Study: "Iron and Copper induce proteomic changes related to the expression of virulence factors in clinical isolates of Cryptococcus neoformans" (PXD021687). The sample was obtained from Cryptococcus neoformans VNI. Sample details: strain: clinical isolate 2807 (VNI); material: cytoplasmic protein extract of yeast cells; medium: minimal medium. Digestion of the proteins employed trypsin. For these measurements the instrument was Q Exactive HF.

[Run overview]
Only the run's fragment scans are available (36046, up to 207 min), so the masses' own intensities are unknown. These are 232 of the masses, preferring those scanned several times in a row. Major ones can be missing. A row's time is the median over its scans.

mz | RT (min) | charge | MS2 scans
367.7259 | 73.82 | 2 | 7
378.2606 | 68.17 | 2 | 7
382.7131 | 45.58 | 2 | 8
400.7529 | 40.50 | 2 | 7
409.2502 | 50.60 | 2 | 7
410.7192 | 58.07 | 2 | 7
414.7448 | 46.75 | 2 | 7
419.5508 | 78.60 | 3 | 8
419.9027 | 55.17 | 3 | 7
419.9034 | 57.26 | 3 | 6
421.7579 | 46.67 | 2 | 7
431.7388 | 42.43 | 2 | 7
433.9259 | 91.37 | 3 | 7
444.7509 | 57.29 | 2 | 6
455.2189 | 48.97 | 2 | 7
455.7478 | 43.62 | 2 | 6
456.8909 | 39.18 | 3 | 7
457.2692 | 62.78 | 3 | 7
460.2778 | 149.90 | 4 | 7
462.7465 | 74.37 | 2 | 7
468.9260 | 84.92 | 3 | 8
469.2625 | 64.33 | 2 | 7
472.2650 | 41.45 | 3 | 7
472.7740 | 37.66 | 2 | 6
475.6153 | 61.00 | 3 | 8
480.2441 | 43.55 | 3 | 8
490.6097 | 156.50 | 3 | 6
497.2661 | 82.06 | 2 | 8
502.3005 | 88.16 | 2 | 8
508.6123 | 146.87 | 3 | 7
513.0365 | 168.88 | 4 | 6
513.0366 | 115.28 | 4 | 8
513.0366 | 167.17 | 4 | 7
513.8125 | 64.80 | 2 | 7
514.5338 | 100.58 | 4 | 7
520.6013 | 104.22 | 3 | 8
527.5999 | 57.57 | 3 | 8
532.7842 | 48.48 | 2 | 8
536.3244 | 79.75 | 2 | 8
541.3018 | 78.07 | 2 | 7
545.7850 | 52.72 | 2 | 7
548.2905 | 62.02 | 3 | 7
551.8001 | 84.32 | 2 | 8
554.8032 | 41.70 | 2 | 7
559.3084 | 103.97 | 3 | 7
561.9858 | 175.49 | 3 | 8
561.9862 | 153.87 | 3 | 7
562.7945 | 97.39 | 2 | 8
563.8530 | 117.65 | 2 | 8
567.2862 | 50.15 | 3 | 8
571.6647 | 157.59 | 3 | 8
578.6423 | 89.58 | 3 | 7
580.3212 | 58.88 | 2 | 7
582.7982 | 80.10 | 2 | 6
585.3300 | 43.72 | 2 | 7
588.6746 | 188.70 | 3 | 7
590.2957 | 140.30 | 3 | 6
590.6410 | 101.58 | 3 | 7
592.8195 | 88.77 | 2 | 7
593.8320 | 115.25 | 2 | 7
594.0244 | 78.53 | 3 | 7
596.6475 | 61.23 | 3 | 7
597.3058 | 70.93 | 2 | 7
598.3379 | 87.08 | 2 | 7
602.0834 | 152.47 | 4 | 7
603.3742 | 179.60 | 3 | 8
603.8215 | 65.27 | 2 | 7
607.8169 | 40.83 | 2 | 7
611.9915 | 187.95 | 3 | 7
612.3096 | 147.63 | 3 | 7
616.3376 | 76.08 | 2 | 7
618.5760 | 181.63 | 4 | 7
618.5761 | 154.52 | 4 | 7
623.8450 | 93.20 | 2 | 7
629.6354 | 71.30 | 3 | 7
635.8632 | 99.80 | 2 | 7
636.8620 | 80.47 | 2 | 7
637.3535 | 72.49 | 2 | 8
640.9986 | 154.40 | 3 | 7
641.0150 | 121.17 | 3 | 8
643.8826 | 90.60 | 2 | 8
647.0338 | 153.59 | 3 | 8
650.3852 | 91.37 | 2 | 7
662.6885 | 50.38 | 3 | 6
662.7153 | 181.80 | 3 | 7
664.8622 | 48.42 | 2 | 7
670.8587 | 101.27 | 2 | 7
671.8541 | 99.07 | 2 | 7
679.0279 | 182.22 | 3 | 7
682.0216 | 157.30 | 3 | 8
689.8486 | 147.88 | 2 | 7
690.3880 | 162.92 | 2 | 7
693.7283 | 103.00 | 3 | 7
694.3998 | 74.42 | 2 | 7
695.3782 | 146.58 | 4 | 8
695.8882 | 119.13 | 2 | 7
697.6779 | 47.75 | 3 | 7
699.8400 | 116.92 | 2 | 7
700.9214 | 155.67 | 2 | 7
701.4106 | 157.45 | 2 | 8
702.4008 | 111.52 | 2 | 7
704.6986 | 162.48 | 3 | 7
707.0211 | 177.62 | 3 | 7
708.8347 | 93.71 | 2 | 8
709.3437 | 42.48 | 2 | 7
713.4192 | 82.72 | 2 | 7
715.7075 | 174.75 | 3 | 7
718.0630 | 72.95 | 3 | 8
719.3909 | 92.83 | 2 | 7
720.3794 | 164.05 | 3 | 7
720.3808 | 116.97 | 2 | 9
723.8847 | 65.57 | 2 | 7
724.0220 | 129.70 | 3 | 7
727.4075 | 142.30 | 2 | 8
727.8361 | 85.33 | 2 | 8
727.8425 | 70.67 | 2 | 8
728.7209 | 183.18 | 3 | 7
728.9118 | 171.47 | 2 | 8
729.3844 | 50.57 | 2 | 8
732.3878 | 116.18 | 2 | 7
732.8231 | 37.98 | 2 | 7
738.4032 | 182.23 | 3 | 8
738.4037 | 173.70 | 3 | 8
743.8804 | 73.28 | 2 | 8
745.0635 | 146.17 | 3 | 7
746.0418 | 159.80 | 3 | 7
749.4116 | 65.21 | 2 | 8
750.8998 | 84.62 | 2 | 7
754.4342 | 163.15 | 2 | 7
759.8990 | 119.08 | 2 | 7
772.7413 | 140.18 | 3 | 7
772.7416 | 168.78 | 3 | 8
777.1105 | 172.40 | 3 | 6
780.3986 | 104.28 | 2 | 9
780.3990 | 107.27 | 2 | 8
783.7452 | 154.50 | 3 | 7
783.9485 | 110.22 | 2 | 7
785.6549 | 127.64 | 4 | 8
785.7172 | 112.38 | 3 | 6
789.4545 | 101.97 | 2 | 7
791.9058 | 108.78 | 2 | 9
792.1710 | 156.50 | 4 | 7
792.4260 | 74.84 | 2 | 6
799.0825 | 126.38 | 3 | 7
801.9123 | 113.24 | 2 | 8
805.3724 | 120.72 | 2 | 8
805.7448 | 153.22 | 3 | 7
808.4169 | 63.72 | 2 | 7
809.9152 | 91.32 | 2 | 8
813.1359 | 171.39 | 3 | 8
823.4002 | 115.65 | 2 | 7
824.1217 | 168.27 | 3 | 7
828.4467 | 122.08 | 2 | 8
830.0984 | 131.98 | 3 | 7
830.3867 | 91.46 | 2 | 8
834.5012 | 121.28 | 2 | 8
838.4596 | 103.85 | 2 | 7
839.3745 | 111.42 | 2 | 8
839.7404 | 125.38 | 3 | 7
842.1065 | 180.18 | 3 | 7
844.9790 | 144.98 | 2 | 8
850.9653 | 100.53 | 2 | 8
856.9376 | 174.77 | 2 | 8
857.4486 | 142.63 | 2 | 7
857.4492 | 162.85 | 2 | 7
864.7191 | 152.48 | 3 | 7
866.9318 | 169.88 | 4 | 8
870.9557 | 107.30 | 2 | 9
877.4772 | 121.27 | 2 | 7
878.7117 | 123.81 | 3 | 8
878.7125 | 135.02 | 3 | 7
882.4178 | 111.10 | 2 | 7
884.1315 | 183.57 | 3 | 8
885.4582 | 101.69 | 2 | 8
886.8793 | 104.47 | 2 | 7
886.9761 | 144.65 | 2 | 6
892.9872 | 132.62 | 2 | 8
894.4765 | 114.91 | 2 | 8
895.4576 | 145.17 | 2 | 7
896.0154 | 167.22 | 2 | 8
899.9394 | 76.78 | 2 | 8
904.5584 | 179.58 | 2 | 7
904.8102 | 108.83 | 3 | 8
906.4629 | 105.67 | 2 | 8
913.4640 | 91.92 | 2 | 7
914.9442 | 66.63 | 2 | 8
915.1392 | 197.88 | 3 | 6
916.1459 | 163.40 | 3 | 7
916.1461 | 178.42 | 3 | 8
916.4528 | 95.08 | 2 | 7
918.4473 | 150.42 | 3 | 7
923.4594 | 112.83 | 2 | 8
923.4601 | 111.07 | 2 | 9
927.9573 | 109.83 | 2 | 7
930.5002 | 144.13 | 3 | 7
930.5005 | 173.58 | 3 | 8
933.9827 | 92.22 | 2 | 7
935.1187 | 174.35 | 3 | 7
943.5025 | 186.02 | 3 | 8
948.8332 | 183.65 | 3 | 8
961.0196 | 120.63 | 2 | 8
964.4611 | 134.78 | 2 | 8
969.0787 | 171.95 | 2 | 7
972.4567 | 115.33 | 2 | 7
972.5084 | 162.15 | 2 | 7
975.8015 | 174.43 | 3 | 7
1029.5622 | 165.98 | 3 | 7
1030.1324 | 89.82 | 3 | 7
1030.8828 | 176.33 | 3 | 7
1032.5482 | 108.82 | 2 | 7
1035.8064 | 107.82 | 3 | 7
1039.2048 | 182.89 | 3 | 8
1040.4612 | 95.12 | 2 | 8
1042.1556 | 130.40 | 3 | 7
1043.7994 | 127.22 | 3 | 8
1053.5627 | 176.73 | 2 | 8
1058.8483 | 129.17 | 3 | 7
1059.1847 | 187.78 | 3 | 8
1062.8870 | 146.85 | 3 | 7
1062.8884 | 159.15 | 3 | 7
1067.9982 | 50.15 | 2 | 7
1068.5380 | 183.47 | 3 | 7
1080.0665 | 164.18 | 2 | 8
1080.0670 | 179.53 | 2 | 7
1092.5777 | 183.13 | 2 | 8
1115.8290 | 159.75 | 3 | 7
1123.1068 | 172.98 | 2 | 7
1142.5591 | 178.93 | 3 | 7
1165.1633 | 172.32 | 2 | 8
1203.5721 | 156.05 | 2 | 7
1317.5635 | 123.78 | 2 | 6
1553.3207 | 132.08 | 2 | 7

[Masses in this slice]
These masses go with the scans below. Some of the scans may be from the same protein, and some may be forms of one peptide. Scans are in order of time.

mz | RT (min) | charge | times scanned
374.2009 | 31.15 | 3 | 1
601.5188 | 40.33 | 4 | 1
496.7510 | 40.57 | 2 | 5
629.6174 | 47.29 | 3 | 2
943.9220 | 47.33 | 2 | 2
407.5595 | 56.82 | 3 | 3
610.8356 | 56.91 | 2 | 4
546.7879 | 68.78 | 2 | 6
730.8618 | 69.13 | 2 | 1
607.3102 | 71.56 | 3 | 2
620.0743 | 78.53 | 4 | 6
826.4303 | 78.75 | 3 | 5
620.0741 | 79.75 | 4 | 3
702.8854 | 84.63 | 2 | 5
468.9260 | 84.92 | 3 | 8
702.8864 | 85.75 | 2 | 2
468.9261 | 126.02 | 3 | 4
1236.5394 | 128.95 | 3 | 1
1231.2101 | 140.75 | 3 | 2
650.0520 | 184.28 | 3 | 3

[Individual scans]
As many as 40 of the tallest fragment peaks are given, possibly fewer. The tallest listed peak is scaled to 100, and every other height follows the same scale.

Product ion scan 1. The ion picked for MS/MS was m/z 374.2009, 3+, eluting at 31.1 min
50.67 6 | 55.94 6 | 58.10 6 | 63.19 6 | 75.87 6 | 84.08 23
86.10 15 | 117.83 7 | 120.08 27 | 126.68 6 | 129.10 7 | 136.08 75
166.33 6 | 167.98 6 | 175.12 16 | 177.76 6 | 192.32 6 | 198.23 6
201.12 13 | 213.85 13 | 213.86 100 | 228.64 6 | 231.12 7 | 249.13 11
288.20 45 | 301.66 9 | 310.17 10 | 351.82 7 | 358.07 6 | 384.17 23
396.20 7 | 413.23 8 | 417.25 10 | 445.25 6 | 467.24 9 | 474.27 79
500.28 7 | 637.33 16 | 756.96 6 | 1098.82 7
Peak identities: 175.12 y1; 288.20 y2; 417.25 y3; 474.27 y4; 637.33 y5; 413.23 b3; 249.13 b2-NH3; 396.20 b3-NH3; 467.24 b4-NH3; 84.08 immonium K-NH3; 86.10 immonium L/I; 120.08 immonium F; 136.08 immonium Y
Top hit: KHFAYGELR, 99%
Source protein: Alpha-amylase (CNAG_03146, J9VPG5)

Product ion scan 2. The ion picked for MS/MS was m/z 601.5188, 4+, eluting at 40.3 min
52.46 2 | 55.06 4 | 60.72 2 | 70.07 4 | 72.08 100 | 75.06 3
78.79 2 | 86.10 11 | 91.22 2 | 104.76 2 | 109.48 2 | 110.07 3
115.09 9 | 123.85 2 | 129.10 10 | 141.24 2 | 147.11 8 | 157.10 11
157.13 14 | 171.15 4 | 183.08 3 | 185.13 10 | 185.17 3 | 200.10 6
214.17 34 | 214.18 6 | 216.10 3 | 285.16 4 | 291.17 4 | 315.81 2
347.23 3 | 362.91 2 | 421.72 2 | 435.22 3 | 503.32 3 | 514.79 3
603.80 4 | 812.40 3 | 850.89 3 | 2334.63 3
Peak identities: 147.11 y1; 291.17 y3; 603.80 y11²⁺; 157.10 b2; 129.10 a2; 72.08 immonium V; 86.10 immonium L/I; 110.07 immonium H
Top hit: VGDEEHDGC[Carbamidomethyl]VVVIC[Carbamidomethyl]NGKEDGSK, 60%
Source protein: Alpha-amylase (CNAG_03146, J9VPG5), if the peptide is right

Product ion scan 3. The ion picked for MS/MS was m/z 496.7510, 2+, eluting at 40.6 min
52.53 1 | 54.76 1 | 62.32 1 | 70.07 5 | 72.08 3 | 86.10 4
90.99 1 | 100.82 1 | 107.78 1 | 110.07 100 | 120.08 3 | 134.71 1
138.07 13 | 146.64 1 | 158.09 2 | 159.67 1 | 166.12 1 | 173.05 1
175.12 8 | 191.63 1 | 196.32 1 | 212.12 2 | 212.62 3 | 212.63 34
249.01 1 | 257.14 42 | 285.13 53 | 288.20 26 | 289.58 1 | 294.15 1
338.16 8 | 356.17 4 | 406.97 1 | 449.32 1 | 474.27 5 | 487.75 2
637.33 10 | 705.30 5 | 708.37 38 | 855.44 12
Compared with scan 1, the neutral mass is about 128.09 Da lighter. Shared peaks include scan 1's y1, y2, y4 and y5. Moved by the same mass: scan 1's b3 to 285.13 (b2 here).
Peak identities: 175.12 y1; 288.20 y2; 474.27 y4; 637.33 y5; 708.37 y6; 855.44 y7; 285.13 b2; 356.17 b3; 705.30 b6; 158.09 y1-NH3; 338.16 b3-H2O; 257.14 a2; 487.75 precursor-H2O²⁺; 86.10 immonium L/I; 110.07 immonium H; 120.08 immonium F
Top hit: HFAYGELR, 99%
Source protein: Alpha-amylase (CNAG_03146, J9VPG5)

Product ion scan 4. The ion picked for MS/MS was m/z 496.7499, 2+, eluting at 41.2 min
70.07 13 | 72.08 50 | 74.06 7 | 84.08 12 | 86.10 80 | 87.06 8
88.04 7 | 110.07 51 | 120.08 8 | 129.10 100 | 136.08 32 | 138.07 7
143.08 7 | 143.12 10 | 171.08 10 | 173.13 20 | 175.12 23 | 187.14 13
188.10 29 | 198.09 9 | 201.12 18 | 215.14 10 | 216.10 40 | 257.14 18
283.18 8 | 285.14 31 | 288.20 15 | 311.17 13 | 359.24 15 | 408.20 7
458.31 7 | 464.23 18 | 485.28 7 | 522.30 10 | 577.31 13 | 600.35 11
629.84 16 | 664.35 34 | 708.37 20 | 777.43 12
Same precursor as scan 3. Recurring here: scan 3's b2, y1, y2 and y6.
Peak identities: 175.12 y1; 288.20 y2; 708.37 y6; 285.14 b2; 257.14 a2; 86.10 immonium L/I; 110.07 immonium H; 120.08 immonium F; 136.08 immonium Y
Top hit: HFAYGELR, 90%
Source protein: Alpha-amylase (CNAG_03146, J9VPG5)

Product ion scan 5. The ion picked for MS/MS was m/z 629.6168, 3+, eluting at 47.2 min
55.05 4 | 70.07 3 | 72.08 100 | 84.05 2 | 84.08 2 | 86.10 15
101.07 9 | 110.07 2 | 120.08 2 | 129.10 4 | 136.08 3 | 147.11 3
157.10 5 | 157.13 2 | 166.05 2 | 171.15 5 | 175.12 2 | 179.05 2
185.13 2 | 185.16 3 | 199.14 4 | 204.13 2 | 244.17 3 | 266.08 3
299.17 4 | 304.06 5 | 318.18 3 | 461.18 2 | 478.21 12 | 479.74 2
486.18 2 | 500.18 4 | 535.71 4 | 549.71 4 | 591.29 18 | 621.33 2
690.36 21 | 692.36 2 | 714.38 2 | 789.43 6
Peak identities: 147.11 y1; 204.13 y2; 318.18 y3; 478.21 y4; 591.29 y5; 690.36 y6; 789.43 y7; 157.10 b2; 500.18 b9²⁺; 549.71 b10²⁺; 461.18 y4-NH3; 129.10 a2; 171.15 int. VV-CO; 199.14 int. VV; 72.08 immonium V; 84.05 immonium E-H2O; 84.08 immonium K-NH3; 86.10 immonium L/I; 110.07 immonium H
Top hit: VGDEEHDGC[Carbamidomethyl]VVVIC[Carbamidomethyl]NGK, 99%
Source protein: Alpha-amylase (CNAG_03146, J9VPG5)

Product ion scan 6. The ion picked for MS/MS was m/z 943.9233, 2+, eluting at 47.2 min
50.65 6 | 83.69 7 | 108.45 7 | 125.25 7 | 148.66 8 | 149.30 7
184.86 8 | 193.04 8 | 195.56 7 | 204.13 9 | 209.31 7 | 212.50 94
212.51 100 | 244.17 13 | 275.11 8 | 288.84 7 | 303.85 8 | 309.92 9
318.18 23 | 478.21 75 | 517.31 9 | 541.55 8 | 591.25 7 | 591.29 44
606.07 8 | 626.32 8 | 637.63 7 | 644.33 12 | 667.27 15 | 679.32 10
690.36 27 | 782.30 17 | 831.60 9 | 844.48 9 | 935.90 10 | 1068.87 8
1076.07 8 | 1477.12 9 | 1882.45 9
The same neutral mass as scan 5, at another charge and at about the same time. The peaks in common include that scan's y2, y3, y4, y5 and y6.
Peak identities: 204.13 y2; 318.18 y3; 478.21 y4; 591.29 y5; 690.36 y6; 679.32 y12²⁺; 667.27 b6; 782.30 b7
Top hit: VGDEEHDGC[Carbamidomethyl]VVVIC[Carbamidomethyl]NGK, 99%
Source protein: Alpha-amylase (CNAG_03146, J9VPG5)

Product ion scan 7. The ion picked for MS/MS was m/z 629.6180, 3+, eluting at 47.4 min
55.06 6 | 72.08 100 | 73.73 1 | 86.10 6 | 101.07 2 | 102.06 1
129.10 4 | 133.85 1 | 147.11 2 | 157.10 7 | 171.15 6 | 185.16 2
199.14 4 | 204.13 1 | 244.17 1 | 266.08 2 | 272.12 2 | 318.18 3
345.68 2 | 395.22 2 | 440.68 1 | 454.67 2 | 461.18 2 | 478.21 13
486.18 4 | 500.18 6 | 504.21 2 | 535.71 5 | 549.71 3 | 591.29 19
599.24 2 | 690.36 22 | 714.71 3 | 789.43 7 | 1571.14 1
Same neutral mass as scan 6, in a different charge state and at about the same time. The peaks in common include scan 6's y2, y3, y4, y5 and y6.
Peak identities: 147.11 y1; 204.13 y2; 318.18 y3; 478.21 y4; 591.29 y5; 690.36 y6; 345.68 y6²⁺; 789.43 y7; 395.22 y7²⁺; 157.10 b2; 272.12 b3; 500.18 b9²⁺; 549.71 b10²⁺; 599.24 b11²⁺; 461.18 y4-NH3; 129.10 a2; 171.15 int. VV-CO; 199.14 int. VV; 72.08 immonium V; 86.10 immonium L/I; 102.06 immonium E
Top hit: VGDEEHDGC[Carbamidomethyl]VVVIC[Carbamidomethyl]NGK, 99%
Source protein: Alpha-amylase (CNAG_03146, J9VPG5)

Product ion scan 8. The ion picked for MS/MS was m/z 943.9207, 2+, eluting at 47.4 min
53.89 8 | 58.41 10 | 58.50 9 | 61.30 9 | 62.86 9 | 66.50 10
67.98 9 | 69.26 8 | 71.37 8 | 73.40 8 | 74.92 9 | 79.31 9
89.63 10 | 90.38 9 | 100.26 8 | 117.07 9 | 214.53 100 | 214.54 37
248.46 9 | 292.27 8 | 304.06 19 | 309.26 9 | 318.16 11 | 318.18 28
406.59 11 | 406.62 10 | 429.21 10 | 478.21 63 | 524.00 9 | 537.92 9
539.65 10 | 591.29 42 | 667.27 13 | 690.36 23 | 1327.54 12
Same neutral mass as scan 5, in a different charge state and at about the same time. The peaks in common include that scan's y3, y4, y5 and y6.
Peak identities: 318.18 y3; 478.21 y4; 591.29 y5; 690.36 y6; 667.27 b6
Top hit: VGDEEHDGC[Carbamidomethyl]VVVIC[Carbamidomethyl]NGK, 90%
Source protein: Alpha-amylase (CNAG_03146, J9VPG5)

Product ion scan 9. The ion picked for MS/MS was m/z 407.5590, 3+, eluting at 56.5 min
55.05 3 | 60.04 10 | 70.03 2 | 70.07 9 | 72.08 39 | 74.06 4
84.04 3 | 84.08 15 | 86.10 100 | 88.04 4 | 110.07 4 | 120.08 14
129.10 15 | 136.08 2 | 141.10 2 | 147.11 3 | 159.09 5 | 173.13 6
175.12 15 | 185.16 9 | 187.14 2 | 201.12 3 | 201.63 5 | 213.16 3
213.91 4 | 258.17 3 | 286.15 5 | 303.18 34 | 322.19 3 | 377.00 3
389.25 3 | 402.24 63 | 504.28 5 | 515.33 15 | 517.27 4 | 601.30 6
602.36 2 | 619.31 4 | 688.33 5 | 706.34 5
Peak identities: 175.12 y1; 303.18 y2; 402.24 y3; 201.63 y3²⁺; 515.33 y4; 258.17 y4²⁺; 602.36 y5; 389.25 b3; 504.28 b4; 619.31 b5; 706.34 b6; 286.15 y2-NH3; 601.30 b5-H2O; 688.33 b6-H2O; 173.13 int. SL-CO; 185.16 int. LV-CO; 201.12 int. SL; 213.16 int. LV; 60.04 immonium S; 72.08 immonium V; 84.04 immonium Q-NH3; 84.08 immonium K-NH3; 86.10 immonium L/I; 88.04 immonium D; 120.08 immonium F
Top hit: KIFDDSLVQR, 99%
Source protein: Alpha-amylase (CNAG_03146, J9VPG5)

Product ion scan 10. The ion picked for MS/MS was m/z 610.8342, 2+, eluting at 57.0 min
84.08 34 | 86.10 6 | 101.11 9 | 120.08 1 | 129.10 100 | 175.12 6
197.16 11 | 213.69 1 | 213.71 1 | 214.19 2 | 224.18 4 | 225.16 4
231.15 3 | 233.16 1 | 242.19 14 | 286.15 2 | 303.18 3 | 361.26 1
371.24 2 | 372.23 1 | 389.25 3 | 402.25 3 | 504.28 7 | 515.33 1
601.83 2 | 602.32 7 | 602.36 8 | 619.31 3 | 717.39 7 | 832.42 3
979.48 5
The same neutral mass as scan 9, at another charge. Shared peaks include that scan's b3, b4, b5, y1, y2, y3, y4 and y5.
Peak identities: 175.12 y1; 303.18 y2; 402.25 y3; 515.33 y4; 602.36 y5; 717.39 y6; 832.42 y7; 979.48 y8; 242.19 b2; 389.25 b3; 504.28 b4; 619.31 b5; 286.15 y2-NH3; 224.18 b2-H2O; 225.16 b2-NH3; 371.24 b3-H2O; 372.23 b3-NH3; 101.11 a1; 214.19 a2; 361.26 a3; 601.83 precursor-H2O²⁺; 602.32 precursor-NH3²⁺; 84.08 immonium K-NH3; 86.10 immonium L/I; 120.08 immonium F
Top hit: KIFDDSLVQR, 99%
Source protein: Alpha-amylase (CNAG_03146, J9VPG5)

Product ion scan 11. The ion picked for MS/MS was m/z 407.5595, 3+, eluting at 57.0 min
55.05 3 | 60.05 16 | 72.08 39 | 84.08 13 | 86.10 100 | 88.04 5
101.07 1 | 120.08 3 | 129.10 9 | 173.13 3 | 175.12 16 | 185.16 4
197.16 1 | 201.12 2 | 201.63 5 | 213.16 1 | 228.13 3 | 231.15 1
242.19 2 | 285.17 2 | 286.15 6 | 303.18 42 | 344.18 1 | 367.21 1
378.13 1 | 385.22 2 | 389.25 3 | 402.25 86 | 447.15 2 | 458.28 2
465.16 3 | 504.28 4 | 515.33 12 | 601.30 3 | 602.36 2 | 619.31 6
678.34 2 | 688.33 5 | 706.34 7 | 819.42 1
Same precursor as scan 9. Shared peaks include scan 9's b5, b6, y1, y2, y3, y3²⁺, y4 and y5.
Peak identities: 175.12 y1; 303.18 y2; 402.25 y3; 201.63 y3²⁺; 515.33 y4; 602.36 y5; 242.19 b2; 389.25 b3; 504.28 b4; 619.31 b5; 706.34 b6; 819.42 b7; 285.17 y2-H2O; 286.15 y2-NH3; 385.22 y3-NH3; 601.30 b5-H2O; 688.33 b6-H2O; 678.34 a6; 173.13 int. SL-CO; 185.16 int. LV-CO; 201.12 int. SL; 213.16 int. LV; 228.13 int. VQ; 378.13 int. FDD; 465.16 int. FDDS; 60.05 immonium S; 72.08 immonium V; 84.08 immonium K-NH3; 86.10 immonium L/I; 88.04 immonium D; 101.07 immonium Q; 120.08 immonium F
Top hit: KIFDDSLVQR, 99%
Source protein: Alpha-amylase (CNAG_03146, J9VPG5)

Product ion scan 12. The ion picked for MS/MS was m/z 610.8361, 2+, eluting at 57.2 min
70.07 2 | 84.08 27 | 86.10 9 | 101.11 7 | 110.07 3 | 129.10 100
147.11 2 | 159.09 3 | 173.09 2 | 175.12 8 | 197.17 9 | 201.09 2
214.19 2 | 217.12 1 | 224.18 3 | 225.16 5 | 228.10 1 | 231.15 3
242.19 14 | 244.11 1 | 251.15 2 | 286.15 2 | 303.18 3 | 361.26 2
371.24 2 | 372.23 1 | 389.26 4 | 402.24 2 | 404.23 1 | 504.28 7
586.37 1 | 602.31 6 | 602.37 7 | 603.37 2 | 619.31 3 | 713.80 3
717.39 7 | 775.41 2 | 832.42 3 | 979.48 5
Same neutral mass as scan 11, at another charge and at about the same time. Shared peaks include scan 11's b2, b3, b4, b5, y1, y2 and y3.
Peak identities: 175.12 y1; 303.18 y2; 402.24 y3; 717.39 y6; 832.42 y7; 979.48 y8; 242.19 b2; 389.26 b3; 504.28 b4; 619.31 b5; 286.15 y2-NH3; 224.18 b2-H2O; 225.16 b2-NH3; 371.24 b3-H2O; 372.23 b3-NH3; 101.11 a1; 214.19 a2; 361.26 a3; 84.08 immonium K-NH3; 86.10 immonium L/I
Top hit: KIFDDSLVQR, 99%
Source protein: Alpha-amylase (CNAG_03146, J9VPG5)

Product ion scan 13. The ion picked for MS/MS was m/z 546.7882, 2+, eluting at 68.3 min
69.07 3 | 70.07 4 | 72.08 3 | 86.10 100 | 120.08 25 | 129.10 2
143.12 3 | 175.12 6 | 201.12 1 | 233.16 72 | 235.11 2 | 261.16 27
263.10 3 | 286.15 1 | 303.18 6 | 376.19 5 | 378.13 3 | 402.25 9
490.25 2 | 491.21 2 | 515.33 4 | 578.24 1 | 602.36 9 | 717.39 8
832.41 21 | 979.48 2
Relative to scan 10, the neutral mass is about 128.09 Da lighter. Recurring here: scan 10's y1, y2, y3, y4, y5, y6, y7 and y8. Moved by the same mass: that scan's b3 to 261.16 (b2 here), b4 to 376.19 (b3 here), b5 to 491.21 (b4 here).
Peak identities: 175.12 y1; 303.18 y2; 402.25 y3; 515.33 y4; 602.36 y5; 717.39 y6; 832.41 y7; 979.48 y8; 490.25 y8²⁺; 261.16 b2; 376.19 b3; 491.21 b4; 578.24 b5; 286.15 y2-NH3; 233.16 a2; 201.12 int. SL; 235.11 int. FD-CO; 263.10 int. FD; 378.13 int. FDD; 72.08 immonium V; 86.10 immonium L/I; 120.08 immonium F
Top hit: IFDDSLVQR, 99%
Source protein: Alpha-amylase (CNAG_03146, J9VPG5)

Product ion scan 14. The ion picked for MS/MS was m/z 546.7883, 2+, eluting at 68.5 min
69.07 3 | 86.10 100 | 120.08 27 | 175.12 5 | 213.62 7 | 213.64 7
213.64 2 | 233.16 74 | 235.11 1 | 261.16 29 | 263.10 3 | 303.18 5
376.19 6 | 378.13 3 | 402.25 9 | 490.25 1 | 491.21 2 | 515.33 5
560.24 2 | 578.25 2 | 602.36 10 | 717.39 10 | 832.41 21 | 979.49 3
The same precursor as scan 13 and at about the same time. Shared peaks include scan 13's y2, y3, y4, y5, y6, y7, y8 and y8²⁺.
Peak identities: 175.12 y1; 303.18 y2; 402.25 y3; 515.33 y4; 602.36 y5; 717.39 y6; 832.41 y7; 979.49 y8; 490.25 y8²⁺; 261.16 b2; 376.19 b3; 491.21 b4; 578.25 b5; 560.24 b5-H2O; 233.16 a2; 235.11 int. FD-CO; 263.10 int. FD; 378.13 int. FDD; 86.10 immonium L/I; 120.08 immonium F
Top hit: IFDDSLVQR, 99%
Source protein: Alpha-amylase (CNAG_03146, J9VPG5)

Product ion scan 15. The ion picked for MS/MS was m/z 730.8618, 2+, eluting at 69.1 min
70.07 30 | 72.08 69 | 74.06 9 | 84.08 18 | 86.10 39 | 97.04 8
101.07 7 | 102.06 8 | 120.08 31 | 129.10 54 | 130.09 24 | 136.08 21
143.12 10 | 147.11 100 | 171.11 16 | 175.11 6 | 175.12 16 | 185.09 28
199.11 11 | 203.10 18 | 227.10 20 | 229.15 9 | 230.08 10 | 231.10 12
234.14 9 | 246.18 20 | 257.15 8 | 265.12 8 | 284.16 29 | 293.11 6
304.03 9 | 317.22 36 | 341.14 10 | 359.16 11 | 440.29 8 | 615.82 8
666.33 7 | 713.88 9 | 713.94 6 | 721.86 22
Peak identities: 147.11 y1; 246.18 y2; 317.22 y3; 615.82 y11²⁺; 666.33 y12²⁺; 231.10 b2; 359.16 b4; 129.10 y1-H2O; 130.09 y1-NH3; 229.15 y2-NH3; 341.14 b4-H2O; 102.06 a1; 203.10 a2; 721.86 precursor-H2O²⁺; 143.12 int. AV-CO; 171.11 int. AV; 72.08 immonium V; 74.06 immonium T; 84.08 immonium K-NH3; 120.08 immonium F; 136.08 immonium Y
Top hit: ETGAYGFRFDAVK, 99%
Source protein: Alpha-amylase (CNAG_03146, J9VPG5)

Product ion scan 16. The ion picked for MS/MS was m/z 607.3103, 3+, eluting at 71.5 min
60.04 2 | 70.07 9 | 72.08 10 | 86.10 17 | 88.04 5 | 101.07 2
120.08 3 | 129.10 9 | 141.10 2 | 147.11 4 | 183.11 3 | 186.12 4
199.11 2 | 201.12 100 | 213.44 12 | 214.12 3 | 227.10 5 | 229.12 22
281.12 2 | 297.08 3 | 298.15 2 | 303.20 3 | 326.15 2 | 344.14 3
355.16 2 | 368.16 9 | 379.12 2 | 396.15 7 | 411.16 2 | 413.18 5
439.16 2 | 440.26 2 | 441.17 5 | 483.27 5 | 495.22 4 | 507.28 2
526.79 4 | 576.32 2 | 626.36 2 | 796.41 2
Peak identities: no ion series assigned
Top hit: no peptide assigned

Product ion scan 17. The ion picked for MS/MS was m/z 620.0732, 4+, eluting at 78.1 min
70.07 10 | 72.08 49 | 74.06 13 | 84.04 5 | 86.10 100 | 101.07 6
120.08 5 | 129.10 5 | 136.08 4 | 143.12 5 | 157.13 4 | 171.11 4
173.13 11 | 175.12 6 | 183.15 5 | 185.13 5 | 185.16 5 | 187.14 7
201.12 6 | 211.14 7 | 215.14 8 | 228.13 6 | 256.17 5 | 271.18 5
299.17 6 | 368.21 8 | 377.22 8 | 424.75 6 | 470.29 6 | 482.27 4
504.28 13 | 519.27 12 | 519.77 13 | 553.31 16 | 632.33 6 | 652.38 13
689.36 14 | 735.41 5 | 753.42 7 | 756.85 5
Peak identities: 175.12 y1; 504.28 y4; 632.33 y5; 689.36 y6; 756.85 y13²⁺; 482.27 b4; 553.31 b5; 652.38 b6; 753.42 b7; 377.22 b7²⁺; 735.41 b7-H2O; 368.21 b7-H2O²⁺; 424.75 b8-H2O²⁺; 143.12 int. AV-CO; 171.11 int. AV; 173.13 int. VT-CO; 183.15 int. PL-CO; 187.14 int. TL-CO; 201.12 int. VT; 211.14 int. PL; 215.14 int. TL; 299.17 int. QIG; 70.07 immonium P; 72.08 immonium V; 74.06 immonium T; 84.04 immonium E-H2O; 86.10 immonium L/I; 101.07 immonium Q
Top hit: RPLDAVTLVDNHDTQIGQSLER, 90%
Source protein: Alpha-amylase (CNAG_03146, J9VPG5)

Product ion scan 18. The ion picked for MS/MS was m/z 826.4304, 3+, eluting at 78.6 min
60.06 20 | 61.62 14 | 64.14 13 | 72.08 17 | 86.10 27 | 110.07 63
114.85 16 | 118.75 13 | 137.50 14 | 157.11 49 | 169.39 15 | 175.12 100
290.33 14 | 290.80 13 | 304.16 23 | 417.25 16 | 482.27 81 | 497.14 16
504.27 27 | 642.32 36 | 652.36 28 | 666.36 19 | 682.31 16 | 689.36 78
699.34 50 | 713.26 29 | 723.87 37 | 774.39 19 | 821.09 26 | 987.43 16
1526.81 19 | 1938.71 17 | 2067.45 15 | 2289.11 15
Same neutral mass as scan 17, at another charge and at about the same time. The peaks in common include scan 17's b4, y1, y4 and y6.
Peak identities: 175.12 y1; 304.16 y2; 417.25 y3; 504.27 y4; 689.36 y6; 642.32 y11²⁺; 699.34 y12²⁺; 482.27 b4; 666.36 b12²⁺; 723.87 b13²⁺; 774.39 b14²⁺; 157.11 y1-H2O; 72.08 immonium V; 86.10 immonium L/I; 110.07 immonium H
Top hit: RPLDAVTLVDNHDTQIGQSLER, 99%
Source protein: Alpha-amylase (CNAG_03146, J9VPG5)

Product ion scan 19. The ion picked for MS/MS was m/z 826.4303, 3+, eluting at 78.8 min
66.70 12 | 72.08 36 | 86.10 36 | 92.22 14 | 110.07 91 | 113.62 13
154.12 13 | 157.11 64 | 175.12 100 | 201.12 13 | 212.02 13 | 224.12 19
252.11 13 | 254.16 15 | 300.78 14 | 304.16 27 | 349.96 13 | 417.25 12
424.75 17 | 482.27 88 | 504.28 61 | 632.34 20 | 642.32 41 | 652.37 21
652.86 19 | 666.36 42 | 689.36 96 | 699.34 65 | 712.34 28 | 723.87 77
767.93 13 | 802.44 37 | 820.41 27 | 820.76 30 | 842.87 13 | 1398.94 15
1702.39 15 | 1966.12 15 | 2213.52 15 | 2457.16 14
The same precursor as scan 18 and at about the same time. Recurring here: that scan's b13²⁺, y1, y2, y3, y4, y6, y11²⁺ and y12²⁺.
Peak identities: 175.12 y1; 304.16 y2; 417.25 y3; 504.28 y4; 632.34 y5; 689.36 y6; 802.44 y7; 642.32 y11²⁺; 699.34 y12²⁺; 254.16 b2; 482.27 b4; 652.37 b6; 666.36 b12²⁺; 723.87 b13²⁺; 157.11 y1-H2O; 424.75 b8-H2O²⁺; 820.76 precursor-NH3³⁺; 201.12 int. VT; 224.12 int. NH-CO; 252.11 int. NH; 72.08 immonium V; 86.10 immonium L/I; 110.07 immonium H
Top hit: RPLDAVTLVDNHDTQIGQSLER, 99%
Source protein: Alpha-amylase (CNAG_03146, J9VPG5)

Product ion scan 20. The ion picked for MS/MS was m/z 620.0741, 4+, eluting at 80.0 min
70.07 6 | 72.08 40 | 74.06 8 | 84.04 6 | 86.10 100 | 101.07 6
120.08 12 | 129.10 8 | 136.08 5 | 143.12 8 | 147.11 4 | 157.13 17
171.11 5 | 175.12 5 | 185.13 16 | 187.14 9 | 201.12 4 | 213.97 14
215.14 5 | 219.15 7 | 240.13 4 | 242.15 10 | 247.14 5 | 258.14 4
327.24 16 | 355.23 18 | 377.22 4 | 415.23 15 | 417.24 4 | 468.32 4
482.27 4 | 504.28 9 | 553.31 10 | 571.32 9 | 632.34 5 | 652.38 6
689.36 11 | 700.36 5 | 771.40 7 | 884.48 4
The same neutral mass as scan 19, in a different charge state. Shared peaks include that scan's b4, b6, y1, y3, y4, y5 and y6.
Peak identities: 175.12 y1; 417.24 y3; 504.28 y4; 632.34 y5; 689.36 y6; 482.27 b4; 553.31 b5; 652.38 b6; 377.22 b7²⁺; 143.12 int. AV-CO; 171.11 int. AV; 187.14 int. TL-CO; 201.12 int. VT; 215.14 int. TL; 242.15 int. QI; 70.07 immonium P; 72.08 immonium V; 74.06 immonium T; 84.04 immonium E-H2O; 86.10 immonium L/I; 101.07 immonium Q
Top hit: RPLDAVTLVDNHDTQIGQSLER, 90%
Source protein: Alpha-amylase (CNAG_03146, J9VPG5)

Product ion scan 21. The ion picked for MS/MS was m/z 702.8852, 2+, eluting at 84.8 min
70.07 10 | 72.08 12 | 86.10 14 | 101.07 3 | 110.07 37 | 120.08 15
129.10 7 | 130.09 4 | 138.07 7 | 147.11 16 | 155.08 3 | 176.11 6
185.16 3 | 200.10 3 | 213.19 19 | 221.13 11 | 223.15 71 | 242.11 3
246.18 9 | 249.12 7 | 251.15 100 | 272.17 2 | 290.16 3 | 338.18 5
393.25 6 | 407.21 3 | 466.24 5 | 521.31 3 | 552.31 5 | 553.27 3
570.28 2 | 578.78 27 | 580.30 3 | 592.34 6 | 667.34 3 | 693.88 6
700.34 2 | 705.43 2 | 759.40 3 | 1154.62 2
Peak identities: 147.11 y1; 246.18 y2; 393.25 y3; 521.31 y4; 592.34 y5; 705.43 y6; 1154.62 y10; 251.15 b2; 338.18 b3; 466.24 b4; 553.27 b5; 700.34 b6; 407.21 b7²⁺; 580.30 b10²⁺; 129.10 y1-H2O; 130.09 y1-NH3; 223.15 a2; 693.88 precursor-H2O²⁺; 200.10 int. AQ; 72.08 immonium V; 86.10 immonium L/I; 101.07 immonium Q; 110.07 immonium H; 120.08 immonium F
Top hit: HISQSFIAQFVK, 99%
Source protein: Alpha-amylase (CNAG_03146, J9VPG5)

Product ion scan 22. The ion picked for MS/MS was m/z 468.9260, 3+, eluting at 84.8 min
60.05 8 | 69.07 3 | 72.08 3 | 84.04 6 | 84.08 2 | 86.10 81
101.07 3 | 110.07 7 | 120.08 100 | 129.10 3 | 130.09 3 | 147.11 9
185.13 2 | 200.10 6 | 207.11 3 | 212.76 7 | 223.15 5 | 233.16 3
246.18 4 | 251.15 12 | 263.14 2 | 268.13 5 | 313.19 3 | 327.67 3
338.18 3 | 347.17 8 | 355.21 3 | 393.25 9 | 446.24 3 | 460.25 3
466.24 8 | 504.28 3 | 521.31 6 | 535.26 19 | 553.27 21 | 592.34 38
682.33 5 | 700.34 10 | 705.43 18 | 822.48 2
The same neutral mass as scan 21, in a different charge state and at about the same time. Shared peaks include that scan's b5, b6, y1, y2, y3, y4, y5 and y6.
Peak identities: 147.11 y1; 246.18 y2; 393.25 y3; 521.31 y4; 592.34 y5; 705.43 y6; 251.15 b2; 338.18 b3; 466.24 b4; 553.27 b5; 700.34 b6; 129.10 y1-H2O; 130.09 y1-NH3; 504.28 y4-NH3; 535.26 b5-H2O; 268.13 b5-H2O²⁺; 682.33 b6-H2O; 223.15 a2; 185.13 int. IA; 200.10 int. AQ; 313.19 int. IAQ; 347.17 int. AQF; 446.24 int. AQFV; 460.25 int. FIAQ; 60.05 immonium S; 72.08 immonium V; 84.04 immonium Q-NH3; 84.08 immonium K-NH3; 86.10 immonium L/I; 101.07 immonium Q; 110.07 immonium H; 120.08 immonium F
Top hit: HISQSFIAQFVK, 99%
Source protein: Alpha-amylase (CNAG_03146, J9VPG5)

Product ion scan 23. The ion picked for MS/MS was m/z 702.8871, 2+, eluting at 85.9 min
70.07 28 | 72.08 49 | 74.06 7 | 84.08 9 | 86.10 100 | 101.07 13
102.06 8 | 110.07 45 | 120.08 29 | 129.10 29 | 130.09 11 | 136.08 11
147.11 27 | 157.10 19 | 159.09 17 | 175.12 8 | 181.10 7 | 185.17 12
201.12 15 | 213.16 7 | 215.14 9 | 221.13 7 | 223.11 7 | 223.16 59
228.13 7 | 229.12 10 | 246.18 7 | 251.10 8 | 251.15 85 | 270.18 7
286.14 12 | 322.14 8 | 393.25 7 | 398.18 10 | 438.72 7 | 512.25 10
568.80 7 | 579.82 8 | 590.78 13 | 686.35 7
The same neutral mass as scan 22, at another charge. The peaks in common include scan 22's b2, y1, y2 and y3.
Peak identities: 147.11 y1; 246.18 y2; 393.25 y3; 251.15 b2; 129.10 y1-H2O; 130.09 y1-NH3; 223.16 a2; 201.12 int. IS; 72.08 immonium V; 84.08 immonium K-NH3; 86.10 immonium L/I; 101.07 immonium Q; 110.07 immonium H; 120.08 immonium F
Top hit: HISQSFIAQFVK, 90%
Source protein: Alpha-amylase (CNAG_03146, J9VPG5)

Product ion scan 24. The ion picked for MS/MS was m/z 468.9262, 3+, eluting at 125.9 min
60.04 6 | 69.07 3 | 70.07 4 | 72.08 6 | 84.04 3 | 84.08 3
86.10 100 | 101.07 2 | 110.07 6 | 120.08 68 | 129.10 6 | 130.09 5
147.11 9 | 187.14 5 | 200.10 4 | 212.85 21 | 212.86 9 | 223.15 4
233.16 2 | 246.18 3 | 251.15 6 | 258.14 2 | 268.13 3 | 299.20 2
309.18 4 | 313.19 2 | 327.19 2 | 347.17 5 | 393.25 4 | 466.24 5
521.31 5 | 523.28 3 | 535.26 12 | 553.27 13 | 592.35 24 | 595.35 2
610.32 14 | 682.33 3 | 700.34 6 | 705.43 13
Same precursor as scan 22, but 41 min later. Recurring here: that scan's b5, b6, y1, y2, y3, y4, y5 and y6.
Peak identities: 147.11 y1; 246.18 y2; 393.25 y3; 521.31 y4; 592.35 y5; 705.43 y6; 251.15 b2; 466.24 b4; 553.27 b5; 700.34 b6; 129.10 y1-H2O; 130.09 y1-NH3; 535.26 b5-H2O; 268.13 b5-H2O²⁺; 682.33 b6-H2O; 223.15 a2; 200.10 int. AQ; 313.19 int. IAQ; 347.17 int. AQF; 60.04 immonium S; 72.08 immonium V; 84.04 immonium Q-NH3; 84.08 immonium K-NH3; 86.10 immonium L/I; 101.07 immonium Q; 110.07 immonium H; 120.08 immonium F
Top hit: HISQSFIAQFVK, 99%
Source protein: Alpha-amylase (CNAG_03146, J9VPG5)

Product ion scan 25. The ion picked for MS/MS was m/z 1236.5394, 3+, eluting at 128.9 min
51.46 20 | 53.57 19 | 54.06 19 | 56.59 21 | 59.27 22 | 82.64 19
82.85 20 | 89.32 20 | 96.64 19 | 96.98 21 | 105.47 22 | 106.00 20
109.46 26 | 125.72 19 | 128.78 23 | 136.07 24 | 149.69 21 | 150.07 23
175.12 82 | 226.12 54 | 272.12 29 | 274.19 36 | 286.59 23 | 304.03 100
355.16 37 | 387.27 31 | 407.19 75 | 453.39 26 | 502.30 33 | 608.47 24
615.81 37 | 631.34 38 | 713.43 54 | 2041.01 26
Peak identities: 175.12 y1; 274.19 y2; 387.27 y3; 502.30 y4; 631.34 y5; 615.81 y10²⁺; 272.12 b3; 355.16 int. PQE; 136.07 immonium Y
Top hit: VDGYPC[Carbamidomethyl]VFYGDLYGC[Carbamidomethyl]GGENPQEPM[Oxidation]NQLEDIVR, 60%
Source protein: Alpha-amylase (CNAG_03146, J9VPG5), if the peptide is right

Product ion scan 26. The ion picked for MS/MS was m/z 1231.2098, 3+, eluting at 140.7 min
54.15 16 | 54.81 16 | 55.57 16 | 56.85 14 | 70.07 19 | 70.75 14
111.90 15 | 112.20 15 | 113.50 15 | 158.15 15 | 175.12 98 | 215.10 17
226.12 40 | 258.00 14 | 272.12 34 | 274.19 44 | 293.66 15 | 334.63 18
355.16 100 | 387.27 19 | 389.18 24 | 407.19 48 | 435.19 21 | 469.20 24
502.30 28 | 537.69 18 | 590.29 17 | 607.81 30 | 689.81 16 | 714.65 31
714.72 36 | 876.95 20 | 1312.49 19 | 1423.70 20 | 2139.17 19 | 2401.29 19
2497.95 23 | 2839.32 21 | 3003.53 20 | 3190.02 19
Peak identities: 175.12 y1; 274.19 y2; 387.27 y3; 502.30 y4; 607.81 y10²⁺; 215.10 b2; 272.12 b3; 435.19 b4; 407.19 a4; 355.16 int. PQE; 469.20 int. ENPQ; 70.07 immonium P
Top hit: VDGYPC[Carbamidomethyl]VFYGDLYGC[Carbamidomethyl]GGENPQEPMNQLEDIVR, 90%
Source protein: Alpha-amylase (CNAG_03146, J9VPG5)

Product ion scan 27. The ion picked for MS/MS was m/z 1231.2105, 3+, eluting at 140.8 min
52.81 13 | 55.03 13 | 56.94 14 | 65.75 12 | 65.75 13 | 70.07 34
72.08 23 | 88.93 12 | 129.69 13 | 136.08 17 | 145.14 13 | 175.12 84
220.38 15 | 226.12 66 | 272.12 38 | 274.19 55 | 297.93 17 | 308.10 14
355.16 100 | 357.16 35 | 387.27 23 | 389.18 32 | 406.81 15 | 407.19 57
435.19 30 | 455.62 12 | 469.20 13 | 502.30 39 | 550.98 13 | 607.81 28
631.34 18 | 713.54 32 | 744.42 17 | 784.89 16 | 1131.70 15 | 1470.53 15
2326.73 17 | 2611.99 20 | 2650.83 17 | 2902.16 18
The same precursor as scan 26 and at about the same time. Shared peaks include scan 26's b3, b4, y1, y2, y3, y4 and y10²⁺.
Peak identities: 175.12 y1; 274.19 y2; 387.27 y3; 502.30 y4; 631.34 y5; 744.42 y6; 607.81 y10²⁺; 784.89 y13²⁺; 272.12 b3; 435.19 b4; 407.19 a4; 226.12 int. PQ; 355.16 int. PQE; 357.16 int. PC[Carbamidomethyl]V; 469.20 int. ENPQ; 70.07 immonium P; 72.08 immonium V; 136.08 immonium Y
Top hit: VDGYPC[Carbamidomethyl]VFYGDLYGC[Carbamidomethyl]GGENPQEPMNQLEDIVR, 90%
Source protein: Alpha-amylase (CNAG_03146, J9VPG5)

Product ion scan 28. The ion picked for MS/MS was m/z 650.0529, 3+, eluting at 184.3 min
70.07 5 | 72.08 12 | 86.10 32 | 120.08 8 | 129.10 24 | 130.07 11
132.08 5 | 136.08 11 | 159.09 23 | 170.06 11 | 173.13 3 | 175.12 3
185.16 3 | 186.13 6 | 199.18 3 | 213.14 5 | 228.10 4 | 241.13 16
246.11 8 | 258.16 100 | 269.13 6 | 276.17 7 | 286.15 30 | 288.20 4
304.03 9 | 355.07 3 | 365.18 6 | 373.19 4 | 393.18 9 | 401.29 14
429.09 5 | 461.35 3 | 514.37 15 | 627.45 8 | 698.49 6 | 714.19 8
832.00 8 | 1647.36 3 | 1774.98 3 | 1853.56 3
Peak identities: 175.12 y1; 288.20 y2; 401.29 y3; 514.37 y4; 627.45 y5; 698.49 y6; 832.00 y15²⁺; 286.15 b2; 373.19 b3; 258.16 a2; 228.10 int. SSA-H2O; 246.11 int. SSA; 276.17 int. FK; 393.18 int. SSAF; 70.07 immonium P; 72.08 immonium V; 86.10 immonium L/I; 120.08 immonium F; 136.08 immonium Y; 159.09 immonium W
Top hit: WVSSAFKPLAYALILLR, 99%
Source protein: Alpha-amylase (CNAG_03146, J9VPG5)

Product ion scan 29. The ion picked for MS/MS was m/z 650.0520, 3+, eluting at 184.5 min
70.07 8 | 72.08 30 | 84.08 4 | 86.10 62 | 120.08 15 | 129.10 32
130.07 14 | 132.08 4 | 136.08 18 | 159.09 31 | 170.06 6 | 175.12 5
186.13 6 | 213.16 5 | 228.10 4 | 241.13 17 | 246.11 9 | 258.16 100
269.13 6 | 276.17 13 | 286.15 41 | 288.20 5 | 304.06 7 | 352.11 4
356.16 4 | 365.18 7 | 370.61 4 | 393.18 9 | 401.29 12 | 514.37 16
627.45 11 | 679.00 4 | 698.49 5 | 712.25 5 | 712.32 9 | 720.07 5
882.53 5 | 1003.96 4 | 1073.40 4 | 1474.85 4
Same precursor as scan 28 and at about the same time. Recurring here: scan 28's b2, y1, y2, y3, y4, y5 and y6.
Peak identities: 175.12 y1; 288.20 y2; 401.29 y3; 514.37 y4; 627.45 y5; 698.49 y6; 286.15 b2; 258.16 a2; 228.10 int. SSA-H2O; 246.11 int. SSA; 276.17 int. FK; 393.18 int. SSAF; 70.07 immonium P; 72.08 immonium V; 84.08 immonium K-NH3; 86.10 immonium L/I; 120.08 immonium F; 136.08 immonium Y; 159.09 immonium W
Top hit: WVSSAFKPLAYALILLR, 90%
Source protein: Alpha-amylase (CNAG_03146, J9VPG5)

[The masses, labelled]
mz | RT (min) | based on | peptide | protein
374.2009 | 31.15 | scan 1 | KHFAYGELR | Alpha-amylase (J9VPG5)
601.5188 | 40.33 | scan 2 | VGDEEHDGC[Carbamidomethyl]VVVIC[Carbamidomethyl]NGKEDGSK (uncertain) | Alpha-amylase (J9VPG5), if the peptide is right
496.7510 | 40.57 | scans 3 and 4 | HFAYGELR | Alpha-amylase (J9VPG5)
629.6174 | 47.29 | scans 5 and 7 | VGDEEHDGC[Carbamidomethyl]VVVIC[Carbamidomethyl]NGK | Alpha-amylase (J9VPG5)
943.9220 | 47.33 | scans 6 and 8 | VGDEEHDGC[Carbamidomethyl]VVVIC[Carbamidomethyl]NGK | Alpha-amylase (J9VPG5)
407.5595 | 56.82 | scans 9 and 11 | KIFDDSLVQR | Alpha-amylase (J9VPG5)
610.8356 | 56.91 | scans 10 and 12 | KIFDDSLVQR | Alpha-amylase (J9VPG5)
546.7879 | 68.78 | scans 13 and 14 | IFDDSLVQR | Alpha-amylase (J9VPG5)
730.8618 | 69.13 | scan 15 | ETGAYGFRFDAVK | Alpha-amylase (J9VPG5)
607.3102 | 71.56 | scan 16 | no label | -
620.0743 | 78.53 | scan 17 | RPLDAVTLVDNHDTQIGQSLER | Alpha-amylase (J9VPG5)
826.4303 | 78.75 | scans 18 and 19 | RPLDAVTLVDNHDTQIGQSLER | Alpha-amylase (J9VPG5)
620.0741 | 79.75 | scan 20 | RPLDAVTLVDNHDTQIGQSLER | Alpha-amylase (J9VPG5)
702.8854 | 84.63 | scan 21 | HISQSFIAQFVK | Alpha-amylase (J9VPG5)
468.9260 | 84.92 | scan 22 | HISQSFIAQFVK | Alpha-amylase (J9VPG5)
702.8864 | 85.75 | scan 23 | HISQSFIAQFVK | Alpha-amylase (J9VPG5)
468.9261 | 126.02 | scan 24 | HISQSFIAQFVK | Alpha-amylase (J9VPG5)
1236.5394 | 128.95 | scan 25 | VDGYPC[Carbamidomethyl]VFYGDLYGC[Carbamidomethyl]GGENPQEPM[Oxidation]NQLEDIVR (uncertain) | Alpha-amylase (J9VPG5), if the peptide is right
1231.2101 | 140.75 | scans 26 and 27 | VDGYPC[Carbamidomethyl]VFYGDLYGC[Carbamidomethyl]GGENPQEPMNQLEDIVR | Alpha-amylase (J9VPG5)
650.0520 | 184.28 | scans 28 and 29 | WVSSAFKPLAYALILLR | Alpha-amylase (J9VPG5)

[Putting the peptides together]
- Scans 1, 3, 4, 5, 6, 7, 8, 9, 10, 11, 12, 13, 14, 15, 17, 18, 19, 20, 21, 22, 23, 24, 26, 27, 28 and 29: 10 peptides of Alpha-amylase (CNAG_03146, J9VPG5). These scans cover residues 292-316, 378-458, 461-469 and 483-499 of its 561 residues. Scans 2 and 25 may belong here too.